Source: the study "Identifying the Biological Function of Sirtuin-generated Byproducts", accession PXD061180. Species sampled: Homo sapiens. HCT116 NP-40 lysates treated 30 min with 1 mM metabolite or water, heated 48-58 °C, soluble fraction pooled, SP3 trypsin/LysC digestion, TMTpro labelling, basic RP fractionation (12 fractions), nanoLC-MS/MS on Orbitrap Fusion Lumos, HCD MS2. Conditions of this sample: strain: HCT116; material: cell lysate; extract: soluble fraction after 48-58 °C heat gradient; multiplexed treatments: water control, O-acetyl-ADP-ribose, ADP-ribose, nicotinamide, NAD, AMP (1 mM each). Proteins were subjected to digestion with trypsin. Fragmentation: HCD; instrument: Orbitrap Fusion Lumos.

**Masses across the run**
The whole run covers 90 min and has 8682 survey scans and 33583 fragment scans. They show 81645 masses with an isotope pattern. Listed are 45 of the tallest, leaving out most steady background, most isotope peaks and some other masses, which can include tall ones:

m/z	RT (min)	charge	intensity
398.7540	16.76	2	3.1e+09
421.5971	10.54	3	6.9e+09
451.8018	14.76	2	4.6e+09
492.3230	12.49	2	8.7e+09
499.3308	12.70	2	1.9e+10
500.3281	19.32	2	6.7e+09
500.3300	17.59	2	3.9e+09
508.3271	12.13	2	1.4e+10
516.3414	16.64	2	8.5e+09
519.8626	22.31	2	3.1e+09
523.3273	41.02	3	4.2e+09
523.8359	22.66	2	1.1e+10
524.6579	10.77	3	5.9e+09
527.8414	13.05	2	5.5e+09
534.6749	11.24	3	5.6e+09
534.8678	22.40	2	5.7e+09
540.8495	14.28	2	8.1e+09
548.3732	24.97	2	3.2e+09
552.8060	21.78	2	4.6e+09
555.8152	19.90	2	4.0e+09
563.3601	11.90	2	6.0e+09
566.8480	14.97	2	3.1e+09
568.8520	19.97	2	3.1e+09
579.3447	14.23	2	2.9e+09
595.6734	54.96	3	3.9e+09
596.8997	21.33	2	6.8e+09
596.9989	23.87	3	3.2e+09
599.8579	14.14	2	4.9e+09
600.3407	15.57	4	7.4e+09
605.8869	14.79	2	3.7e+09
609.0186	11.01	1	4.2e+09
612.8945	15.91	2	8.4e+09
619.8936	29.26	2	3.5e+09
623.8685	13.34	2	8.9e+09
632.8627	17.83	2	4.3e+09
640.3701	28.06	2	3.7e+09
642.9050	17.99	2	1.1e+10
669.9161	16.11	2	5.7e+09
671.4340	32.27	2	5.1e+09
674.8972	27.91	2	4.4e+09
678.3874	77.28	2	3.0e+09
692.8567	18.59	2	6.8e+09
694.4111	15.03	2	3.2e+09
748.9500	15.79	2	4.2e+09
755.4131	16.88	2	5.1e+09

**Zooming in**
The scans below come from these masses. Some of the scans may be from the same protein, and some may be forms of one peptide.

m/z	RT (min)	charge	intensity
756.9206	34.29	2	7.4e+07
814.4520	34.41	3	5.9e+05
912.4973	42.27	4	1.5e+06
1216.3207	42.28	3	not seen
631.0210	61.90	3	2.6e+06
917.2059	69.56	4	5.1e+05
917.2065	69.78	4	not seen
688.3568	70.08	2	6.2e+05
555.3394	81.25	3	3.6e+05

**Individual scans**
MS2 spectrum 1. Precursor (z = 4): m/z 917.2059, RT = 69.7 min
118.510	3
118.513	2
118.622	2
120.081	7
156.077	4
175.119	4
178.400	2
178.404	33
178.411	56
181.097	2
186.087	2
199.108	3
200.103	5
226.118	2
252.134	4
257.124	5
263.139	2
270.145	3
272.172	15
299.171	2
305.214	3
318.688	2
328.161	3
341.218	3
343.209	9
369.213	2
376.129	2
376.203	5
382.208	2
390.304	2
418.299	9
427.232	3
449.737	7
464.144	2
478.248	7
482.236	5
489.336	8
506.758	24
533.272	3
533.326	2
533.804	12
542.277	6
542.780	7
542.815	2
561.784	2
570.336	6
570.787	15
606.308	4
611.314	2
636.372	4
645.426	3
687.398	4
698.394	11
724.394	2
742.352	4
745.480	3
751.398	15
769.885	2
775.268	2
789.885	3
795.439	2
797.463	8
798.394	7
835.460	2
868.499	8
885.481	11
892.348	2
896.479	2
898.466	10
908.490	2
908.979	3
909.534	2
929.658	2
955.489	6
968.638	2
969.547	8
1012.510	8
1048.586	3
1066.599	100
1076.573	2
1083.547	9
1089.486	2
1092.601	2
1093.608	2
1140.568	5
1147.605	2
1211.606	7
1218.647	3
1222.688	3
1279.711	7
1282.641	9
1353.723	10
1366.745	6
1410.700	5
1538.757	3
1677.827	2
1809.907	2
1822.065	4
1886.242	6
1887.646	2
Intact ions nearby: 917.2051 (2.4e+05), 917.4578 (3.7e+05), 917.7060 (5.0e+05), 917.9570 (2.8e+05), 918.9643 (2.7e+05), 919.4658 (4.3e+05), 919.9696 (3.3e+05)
Fragment ions: {"y_1": 175.119, "y_2": 272.172, "y_3": 343.209, "y_5": 570.336, "y_6": 698.394, "y_7": 797.463, "y_8": 868.499, "y_9": 969.547, "y_10": 1066.599, "y_10^2": 533.804, "y_12": 1222.688, "y_13": 1279.711, "y_14": 1366.745, "b_1": 418.299, "b_2": 489.336, "b_3": 636.372, "b_4": 751.398, "b_5": 898.466, "b_6": 955.489, "b_7": 1012.510, "b_8": 1083.547, "b_9": 1140.568, "b_10": 1211.606, "b_11": 1282.641, "b_12": 1410.700, "b_13": 1538.757, "b_16": 1809.907, "y_10-H2O": 1048.586, "b_4-CH4SO": 687.398, "b_9-CH4SO": 1076.573, "b_10-CH4SO": 1147.605, "b_11-CH4SO": 1218.647, "a_1": 390.304, "int(PT-H2O)": 181.097, "int(QG)": 186.087, "int(PT)": 199.108, "int(AQ)": 200.103, "int(PTA-H2O)": 252.134, "int(QQ)": 257.124, "int(PTA)": 270.145, "int(QGL)": 299.171, "int(AQQ)": 328.161, "int(VPTA)": 369.213, "int(SC[Carbamidomethyl]Q)": 376.129, "int(QQGL)": 427.232, "int(TDSC[Carbamidomethyl])": 464.144, "int(PTAVQN)": 611.314, "F immonium": 120.081, "whole tag": 305.214}
ID: [TMTpro]-LAM[Oxidation]DFGGAGAAQQGLTDSC[Carbamidomethyl]QSGGVPTAVQNLAPR (99%)
Source protein: Polyadenylate-binding protein 4 (PABPC4, Q13310)

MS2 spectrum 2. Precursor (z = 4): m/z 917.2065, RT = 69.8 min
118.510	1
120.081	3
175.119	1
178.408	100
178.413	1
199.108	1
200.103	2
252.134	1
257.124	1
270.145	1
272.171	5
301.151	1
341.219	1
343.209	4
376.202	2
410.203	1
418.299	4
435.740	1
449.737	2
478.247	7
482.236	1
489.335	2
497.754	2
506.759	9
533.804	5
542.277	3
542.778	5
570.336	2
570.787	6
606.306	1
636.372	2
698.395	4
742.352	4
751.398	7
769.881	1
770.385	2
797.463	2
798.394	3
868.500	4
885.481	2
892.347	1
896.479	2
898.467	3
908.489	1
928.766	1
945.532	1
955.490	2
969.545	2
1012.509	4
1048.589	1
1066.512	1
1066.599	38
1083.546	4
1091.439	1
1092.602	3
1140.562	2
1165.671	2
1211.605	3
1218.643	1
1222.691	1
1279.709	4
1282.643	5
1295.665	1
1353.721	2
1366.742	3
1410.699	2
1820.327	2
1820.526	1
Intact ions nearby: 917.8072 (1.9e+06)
Same precursor as scan 1 and at about the same time. Shared peaks include scan 1's y_7, y_8, y_9, y_10, y_10^2, y_12, y_13 and y_14.
Fragment ions: {"y_1": 175.119, "y_2": 272.171, "y_3": 343.209, "y_5": 570.336, "y_6": 698.395, "y_7": 797.463, "y_8": 868.500, "y_9": 969.545, "y_10": 1066.599, "y_10^2": 533.804, "y_11": 1165.671, "y_12": 1222.691, "y_13": 1279.709, "y_14": 1366.742, "b_1": 418.299, "b_2": 489.335, "b_3": 636.372, "b_4": 751.398, "b_5": 898.467, "b_6": 955.490, "b_7": 1012.509, "b_8": 1083.546, "b_9": 1140.562, "b_10": 1211.605, "b_11": 1282.643, "b_12": 1410.699, "y_10-H2O": 1048.589, "b_11-CH4SO": 1218.643, "int(AGA)": 200.103, "int(PTA-H2O)": 252.134, "int(GAGA)": 257.124, "int(PTA)": 270.145, "int(SGGV)": 301.151, "F immonium": 120.081}
ID: [TMTpro]-LAM[Oxidation]DFGGAGAAQQGLTDSC[Carbamidomethyl]QSGGVPTAVQNLAPR (99%)
Source protein: Polyadenylate-binding protein 4 (PABPC4, Q13310)

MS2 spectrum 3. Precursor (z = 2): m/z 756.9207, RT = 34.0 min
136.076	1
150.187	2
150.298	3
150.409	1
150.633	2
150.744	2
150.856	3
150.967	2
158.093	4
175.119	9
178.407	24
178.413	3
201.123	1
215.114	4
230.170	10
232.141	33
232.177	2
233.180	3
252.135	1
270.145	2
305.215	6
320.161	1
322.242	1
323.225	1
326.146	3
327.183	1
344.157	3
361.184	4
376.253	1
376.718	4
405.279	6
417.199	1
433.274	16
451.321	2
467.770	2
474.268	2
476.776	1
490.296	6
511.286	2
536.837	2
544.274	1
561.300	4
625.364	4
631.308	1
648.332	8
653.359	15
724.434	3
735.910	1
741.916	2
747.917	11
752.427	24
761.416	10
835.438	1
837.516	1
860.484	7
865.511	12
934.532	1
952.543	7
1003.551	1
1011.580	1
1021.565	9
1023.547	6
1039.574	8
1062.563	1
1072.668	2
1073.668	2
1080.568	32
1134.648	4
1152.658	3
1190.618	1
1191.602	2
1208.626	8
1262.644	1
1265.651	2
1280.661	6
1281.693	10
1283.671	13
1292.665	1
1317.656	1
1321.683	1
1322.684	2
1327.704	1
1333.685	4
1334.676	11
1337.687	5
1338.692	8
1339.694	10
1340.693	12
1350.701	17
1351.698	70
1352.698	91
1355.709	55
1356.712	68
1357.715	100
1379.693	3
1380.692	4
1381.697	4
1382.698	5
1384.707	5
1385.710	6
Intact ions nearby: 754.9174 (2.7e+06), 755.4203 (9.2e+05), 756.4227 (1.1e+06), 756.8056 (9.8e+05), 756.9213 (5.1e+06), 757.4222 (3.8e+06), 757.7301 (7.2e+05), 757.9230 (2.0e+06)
Fragment ions: {"y_1": 175.119, "y_2": 232.141, "y_3": 361.184, "y_4": 474.268, "y_5": 561.300, "y_6": 648.332, "y_7": 761.416, "y_8": 860.484, "y_9": 1023.547, "y_10": 1080.568, "b_1": 433.274, "b_2": 490.296, "b_3": 653.359, "b_4": 752.427, "b_5": 865.511, "b_6": 952.543, "b_7": 1039.574, "b_8": 1152.658, "b_9": 1281.693, "y_1-NH3": 158.093, "y_2-NH3": 215.114, "y_3-NH3": 344.157, "y_5-NH3": 544.274, "y_6-NH3": 631.308, "y_10-H2O": 1062.563, "b_6-H2O": 934.532, "b_7-H2O": 1021.565, "b_8-H2O": 1134.648, "a_1": 405.279, "a_3": 625.364, "a_4": 724.434, "a_5": 837.516, "a_7": 1011.580, "prec-H2O^2": 747.917, "int(GYV)": 320.161, "int(SSIE)": 417.199, "Y immonium": 136.076, "whole tag": 305.215}
ID: [TMTpro]-QGYVLSSIEGR (99%)
Source protein: Mitotic checkpoint protein BUB3 (BUB3, O43684)

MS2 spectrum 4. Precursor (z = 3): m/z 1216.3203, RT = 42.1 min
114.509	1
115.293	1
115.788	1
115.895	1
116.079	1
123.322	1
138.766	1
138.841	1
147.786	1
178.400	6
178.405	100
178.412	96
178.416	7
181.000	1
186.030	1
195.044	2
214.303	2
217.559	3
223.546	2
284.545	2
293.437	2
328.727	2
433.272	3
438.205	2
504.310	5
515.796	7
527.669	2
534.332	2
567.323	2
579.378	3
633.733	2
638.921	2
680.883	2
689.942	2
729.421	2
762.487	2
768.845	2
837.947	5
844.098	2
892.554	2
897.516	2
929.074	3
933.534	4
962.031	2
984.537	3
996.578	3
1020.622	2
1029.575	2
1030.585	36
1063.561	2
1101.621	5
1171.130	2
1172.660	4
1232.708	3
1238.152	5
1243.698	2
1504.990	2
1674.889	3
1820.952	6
Fragment ions: {"y_2": 579.378, "y_5": 933.534, "y_6": 1030.585, "y_6^2": 515.796, "y_7": 1101.621, "y_8": 1172.660, "y_9": 1243.698, "b_1": 433.272, "b_2": 504.310, "b_4": 729.421, "b_6": 897.516, "b_7": 996.578, "b_8^2": 567.323, "b_9": 1232.708, "b_10^2": 680.883, "b_13": 1674.889, "b_13^2": 837.947, "b_21^2": 1238.152, "b_16-H2O^2": 984.537, "b_18-H2O^2": 1063.561}
ID: [TMTpro]-QAPQPAVHVQGQEPLTASM[Oxidation]LAAAPPQEQK[TMTpro] (95%)
Source protein: Polyadenylate-binding protein 4 (PABPC4, Q13310)

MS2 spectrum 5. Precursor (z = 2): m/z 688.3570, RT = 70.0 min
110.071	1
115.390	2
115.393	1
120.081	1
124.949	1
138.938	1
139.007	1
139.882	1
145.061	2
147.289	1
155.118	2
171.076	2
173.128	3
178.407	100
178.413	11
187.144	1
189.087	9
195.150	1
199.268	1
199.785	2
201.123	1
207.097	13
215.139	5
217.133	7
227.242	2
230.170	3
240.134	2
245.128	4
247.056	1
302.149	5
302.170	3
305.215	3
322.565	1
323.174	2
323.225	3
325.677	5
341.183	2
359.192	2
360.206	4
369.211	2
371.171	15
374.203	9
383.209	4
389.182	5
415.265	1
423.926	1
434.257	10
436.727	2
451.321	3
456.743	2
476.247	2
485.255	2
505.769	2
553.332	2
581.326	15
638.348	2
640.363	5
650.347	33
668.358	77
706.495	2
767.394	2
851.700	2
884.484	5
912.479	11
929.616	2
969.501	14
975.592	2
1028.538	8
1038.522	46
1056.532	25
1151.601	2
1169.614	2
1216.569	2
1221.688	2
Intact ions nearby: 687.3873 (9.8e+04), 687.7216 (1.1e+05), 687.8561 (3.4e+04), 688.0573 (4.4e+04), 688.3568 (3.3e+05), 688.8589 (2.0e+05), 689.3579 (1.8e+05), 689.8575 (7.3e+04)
Fragment ions: {"y_2": 207.097, "b_1": 434.257, "b_2": 581.326, "b_3": 668.358, "b_5": 912.479, "b_6": 969.501, "b_7": 1056.532, "b_8": 1169.614, "y_2-H2O": 189.087, "y_3-H2O": 302.170, "b_3-H2O": 650.347, "b_7-H2O": 1038.522, "b_8-H2O": 1151.601, "a_2": 553.332, "a_3": 640.363, "a_5": 884.484, "a_7": 1028.538, "int(GS)": 145.061, "int(SI-CO)": 173.128, "int(IT-CO)": 187.144, "int(SI)": 201.123, "int(IT)": 215.139, "int(PF-CO)": 217.133, "int(PF)": 245.128, "int(PFG)": 302.149, "int(GSIT)": 359.192, "int(SPFG)": 389.182, "F immonium": 120.081, "whole tag": 305.215}
ID: [TMTpro]-EFSPFGSITS (99%)
Source protein: Polyadenylate-binding protein 4 (PABPC4, Q13310)

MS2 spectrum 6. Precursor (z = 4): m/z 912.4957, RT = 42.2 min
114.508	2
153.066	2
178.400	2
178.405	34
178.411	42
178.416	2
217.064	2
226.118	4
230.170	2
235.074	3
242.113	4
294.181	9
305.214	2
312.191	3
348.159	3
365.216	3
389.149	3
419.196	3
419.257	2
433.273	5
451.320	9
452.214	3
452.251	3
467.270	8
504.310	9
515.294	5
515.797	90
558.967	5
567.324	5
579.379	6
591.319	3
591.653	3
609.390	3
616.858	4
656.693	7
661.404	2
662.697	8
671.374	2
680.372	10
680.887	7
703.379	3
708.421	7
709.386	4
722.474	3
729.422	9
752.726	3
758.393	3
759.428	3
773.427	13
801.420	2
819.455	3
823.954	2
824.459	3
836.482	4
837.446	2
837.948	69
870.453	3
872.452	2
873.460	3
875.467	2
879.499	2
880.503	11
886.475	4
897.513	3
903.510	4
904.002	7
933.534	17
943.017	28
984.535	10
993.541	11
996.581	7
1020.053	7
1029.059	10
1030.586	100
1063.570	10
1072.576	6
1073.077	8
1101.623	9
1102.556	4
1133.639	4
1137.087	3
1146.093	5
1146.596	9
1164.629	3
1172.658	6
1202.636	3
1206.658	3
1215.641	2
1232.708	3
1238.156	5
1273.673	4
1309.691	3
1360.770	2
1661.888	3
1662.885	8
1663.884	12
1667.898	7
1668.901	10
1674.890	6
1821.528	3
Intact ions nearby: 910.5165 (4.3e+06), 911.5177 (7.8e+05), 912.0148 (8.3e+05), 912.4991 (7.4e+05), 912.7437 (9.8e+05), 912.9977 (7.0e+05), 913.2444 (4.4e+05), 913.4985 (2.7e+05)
Same neutral mass as scan 4, at another charge and at about the same time. Recurring here: that scan's b_13^2, b_21^2, y_2, y_5, y_6, y_6^2, y_7 and y_8.
Fragment ions: {"y_1": 451.320, "y_2": 579.379, "y_3": 708.421, "y_4": 836.482, "y_5": 933.534, "y_5^2": 467.270, "y_6": 1030.586, "y_6^2": 515.797, "y_7": 1101.623, "y_8": 1172.658, "y_13": 1661.888, "b_1": 433.273, "b_2": 504.310, "b_4": 729.422, "b_6": 897.513, "b_7": 996.581, "b_8": 1133.639, "b_8^2": 567.324, "b_9": 1232.708, "b_9^2": 616.858, "b_10": 1360.770, "b_10^2": 680.887, "b_12^2": 773.427, "b_13": 1674.890, "b_13^2": 837.948, "b_14^2": 886.475, "b_15^2": 943.017, "b_16^2": 993.541, "b_17^2": 1029.059, "b_18^2": 1072.576, "b_19^2": 1146.093, "b_20^2": 1202.636, "b_21^2": 1238.156, "b_22^2": 1273.673, "y_4-NH3": 819.455, "y_14-NH3^2": 873.460, "b_6-H2O": 879.499, "b_16-H2O^2": 984.535, "b_17-H2O^2": 1020.053, "b_18-H2O^2": 1063.570, "b_19-H2O^2": 1137.087, "int(SM[Oxidation]-H2O)": 217.064, "int(PQ)": 226.118, "int(SM[Oxidation])": 235.074, "int(PLT-H2O)": 294.181, "int(PLT)": 312.191, "int(SM[Oxidation]L)": 348.159, "int(ASM[Oxidation]L)": 419.196, "int(PPQE)": 452.214, "whole tag": 305.214, "b_18^2 M+1": 1073.077, "b_19^2 M+1": 1146.596}
ID: [TMTpro]-QAPQPAVHVQGQEPLTASM[Oxidation]LAAAPPQEQK[TMTpro] (99%)
Source protein: Polyadenylate-binding protein 4 (PABPC4, Q13310)

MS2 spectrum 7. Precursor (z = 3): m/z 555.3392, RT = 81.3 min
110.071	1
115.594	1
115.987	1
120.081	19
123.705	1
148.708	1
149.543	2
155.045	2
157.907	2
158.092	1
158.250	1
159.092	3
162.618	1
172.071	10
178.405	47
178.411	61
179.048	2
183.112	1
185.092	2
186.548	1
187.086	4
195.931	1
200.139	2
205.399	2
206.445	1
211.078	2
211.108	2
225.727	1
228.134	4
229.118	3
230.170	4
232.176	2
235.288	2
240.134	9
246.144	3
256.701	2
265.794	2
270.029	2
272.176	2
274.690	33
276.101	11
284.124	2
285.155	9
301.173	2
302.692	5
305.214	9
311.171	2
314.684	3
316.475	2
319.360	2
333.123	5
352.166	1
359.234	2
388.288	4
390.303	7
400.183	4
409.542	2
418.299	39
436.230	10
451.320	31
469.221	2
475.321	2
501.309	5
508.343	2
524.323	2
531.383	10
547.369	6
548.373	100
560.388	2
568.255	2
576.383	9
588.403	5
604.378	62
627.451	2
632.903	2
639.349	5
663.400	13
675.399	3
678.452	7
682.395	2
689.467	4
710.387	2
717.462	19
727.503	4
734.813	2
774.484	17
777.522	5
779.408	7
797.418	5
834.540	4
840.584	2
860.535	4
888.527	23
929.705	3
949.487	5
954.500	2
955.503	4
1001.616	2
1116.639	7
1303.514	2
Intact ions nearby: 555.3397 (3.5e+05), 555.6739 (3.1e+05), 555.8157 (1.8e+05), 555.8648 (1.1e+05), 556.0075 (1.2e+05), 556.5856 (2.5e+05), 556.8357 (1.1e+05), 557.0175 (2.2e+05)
Fragment ions: {"y_1": 451.320, "y_2": 548.373, "y_2^2": 274.690, "y_3": 663.400, "b_1": 418.299, "b_2": 604.378, "b_3": 717.462, "b_4": 774.484, "b_5": 888.527, "b_6": 1001.616, "b_7": 1116.639, "a_1": 390.303, "a_2": 576.383, "a_3": 689.467, "a_5": 860.535, "int(GN)": 172.071, "int(NL-CO)": 200.139, "int(NL)": 228.134, "int(LD)": 229.118, "int(IGN)": 285.155, "int(GNLD)": 400.183, "W immonium": 159.092, "whole tag": 305.214}
ID: [TMTpro]-LWIGNLDPK[TMTpro] (99%)
Source protein: Probable RNA-binding protein 18 (RBM18, Q96H35)

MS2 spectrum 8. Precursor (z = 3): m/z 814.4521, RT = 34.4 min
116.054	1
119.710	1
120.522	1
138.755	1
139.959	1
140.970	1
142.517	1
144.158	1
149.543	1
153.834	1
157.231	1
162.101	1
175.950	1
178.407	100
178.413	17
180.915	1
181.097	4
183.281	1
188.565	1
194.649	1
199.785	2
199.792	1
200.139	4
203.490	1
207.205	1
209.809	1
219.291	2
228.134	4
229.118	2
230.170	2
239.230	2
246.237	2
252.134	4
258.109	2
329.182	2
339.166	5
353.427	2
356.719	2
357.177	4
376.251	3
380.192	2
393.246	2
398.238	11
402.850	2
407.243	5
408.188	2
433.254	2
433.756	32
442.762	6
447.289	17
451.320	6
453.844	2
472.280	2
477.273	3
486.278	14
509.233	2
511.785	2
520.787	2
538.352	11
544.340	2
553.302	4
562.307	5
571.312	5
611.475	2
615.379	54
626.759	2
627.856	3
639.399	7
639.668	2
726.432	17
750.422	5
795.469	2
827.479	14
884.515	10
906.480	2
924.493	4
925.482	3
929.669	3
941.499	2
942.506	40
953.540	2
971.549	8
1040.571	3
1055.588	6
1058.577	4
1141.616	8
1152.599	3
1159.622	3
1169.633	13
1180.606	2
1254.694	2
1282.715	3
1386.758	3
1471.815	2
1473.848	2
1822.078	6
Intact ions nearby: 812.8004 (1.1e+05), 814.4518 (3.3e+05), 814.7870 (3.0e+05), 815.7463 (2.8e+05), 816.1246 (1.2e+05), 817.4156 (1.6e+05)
Fragment ions: {"y_1": 451.320, "y_2": 538.352, "y_3": 639.399, "y_4": 726.432, "y_5": 827.479, "y_6": 942.506, "y_7": 1055.588, "y_8": 1169.633, "y_9": 1282.715, "b_1": 376.251, "b_2": 447.289, "b_3": 544.340, "b_4": 615.379, "b_7": 884.515, "b_8": 971.549, "b_9": 1058.577, "b_10": 1159.622, "b_12": 1386.758, "y_6-H2O": 924.493, "y_6-NH3": 925.482, "y_8-NH3": 1152.599, "b_6-H2O": 795.469, "b_8-H2O": 953.540, "b_9-H2O": 1040.571, "b_10-H2O": 1141.616, "b_11-H2O": 1254.694, "int(IN-CO)": 200.139, "int(IN)": 228.134, "int(IN[Deamidated])": 229.118, "int(TIN)": 329.182, "int(PTAS)": 357.177}
ID: [TMTpro]-AAPAPTASSTININ[Deamidated]TSTSK[TMTpro] (99%)
Source protein: CDK2-associated and cullin domain-containing protein 1 (CACUL1, Q86Y37)

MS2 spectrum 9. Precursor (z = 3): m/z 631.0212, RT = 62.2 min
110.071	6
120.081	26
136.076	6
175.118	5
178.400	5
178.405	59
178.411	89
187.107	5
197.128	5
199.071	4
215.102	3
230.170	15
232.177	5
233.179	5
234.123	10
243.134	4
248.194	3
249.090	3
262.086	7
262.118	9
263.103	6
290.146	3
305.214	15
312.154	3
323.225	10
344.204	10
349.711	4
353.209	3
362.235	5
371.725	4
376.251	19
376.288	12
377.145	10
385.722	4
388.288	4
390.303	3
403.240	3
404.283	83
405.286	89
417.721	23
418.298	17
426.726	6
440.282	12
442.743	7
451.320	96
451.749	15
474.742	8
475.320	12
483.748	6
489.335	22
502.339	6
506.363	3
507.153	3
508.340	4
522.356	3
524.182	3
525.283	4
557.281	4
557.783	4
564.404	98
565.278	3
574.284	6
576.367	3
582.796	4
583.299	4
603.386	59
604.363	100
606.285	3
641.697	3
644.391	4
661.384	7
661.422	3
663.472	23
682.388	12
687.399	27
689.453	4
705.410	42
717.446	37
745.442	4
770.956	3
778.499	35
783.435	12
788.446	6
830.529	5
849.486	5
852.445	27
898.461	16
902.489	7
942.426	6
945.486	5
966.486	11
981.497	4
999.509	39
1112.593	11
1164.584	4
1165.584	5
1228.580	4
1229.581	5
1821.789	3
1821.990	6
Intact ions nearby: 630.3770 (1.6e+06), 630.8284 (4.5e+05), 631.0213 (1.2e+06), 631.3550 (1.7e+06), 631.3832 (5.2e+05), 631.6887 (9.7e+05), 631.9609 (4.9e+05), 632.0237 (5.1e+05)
Fragment ions: {"y_1": 451.320, "y_2": 564.404, "y_3": 663.472, "y_4": 778.499, "b_1": 376.251, "b_2": 489.335, "b_3": 604.363, "b_4": 705.410, "b_5": 852.445, "b_6": 966.486, "b_8": 1228.580, "b_4-H2O": 687.399, "b_5-CH4SO": 788.446, "b_6-CH4SO": 902.489, "b_8-CH4SO": 1164.584, "a_3": 576.367, "int(NFD)": 377.145, "int(M[Oxidation]NFD)": 524.182, "F immonium": 120.081, "whole tag": 305.214, "b_8-CH4SO M+1": 1165.584, "b_8 M+1": 1229.581}
ID: [TMTpro]-ALDTM[Oxidation]NFDVIK[TMTpro] (99%)
Source protein: Polyadenylate-binding protein 4 (PABPC4, Q13310) (or a close relative)

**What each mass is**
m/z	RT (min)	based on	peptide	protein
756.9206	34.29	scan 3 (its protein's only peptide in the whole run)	[TMTpro]-QGYVLSSIEGR	BUB3 (rests on one peptide)
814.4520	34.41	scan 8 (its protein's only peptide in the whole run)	[TMTpro]-AAPAPTASSTININ[Deamidated]TSTSK[TMTpro]	CACUL1 (rests on one peptide)
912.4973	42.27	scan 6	[TMTpro]-QAPQPAVHVQGQEPLTASM[Oxidation]LAAAPPQEQK[TMTpro]	PABPC4
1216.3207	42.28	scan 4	[TMTpro]-QAPQPAVHVQGQEPLTASM[Oxidation]LAAAPPQEQK[TMTpro]	PABPC4
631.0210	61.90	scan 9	[TMTpro]-ALDTM[Oxidation]NFDVIK[TMTpro]	PABPC4 (or a close relative)
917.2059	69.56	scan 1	[TMTpro]-LAM[Oxidation]DFGGAGAAQQGLTDSC[Carbamidomethyl]QSGGVPTAVQNLAPR	PABPC4
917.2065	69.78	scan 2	[TMTpro]-LAM[Oxidation]DFGGAGAAQQGLTDSC[Carbamidomethyl]QSGGVPTAVQNLAPR	PABPC4
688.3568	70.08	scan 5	[TMTpro]-EFSPFGSITS	PABPC4
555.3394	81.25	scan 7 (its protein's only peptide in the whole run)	[TMTpro]-LWIGNLDPK[TMTpro]	RBM18 (rests on one peptide)

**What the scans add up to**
- Scans 1, 2, 4, 5, 6 and 9: 4 peptides of Polyadenylate-binding protein 4 (PABPC4, Q13310). These scans cover residues 68-78, 313-322, 476-509 and 540-568 of its 644 residues. 1 of the peptides could also come from a close relative.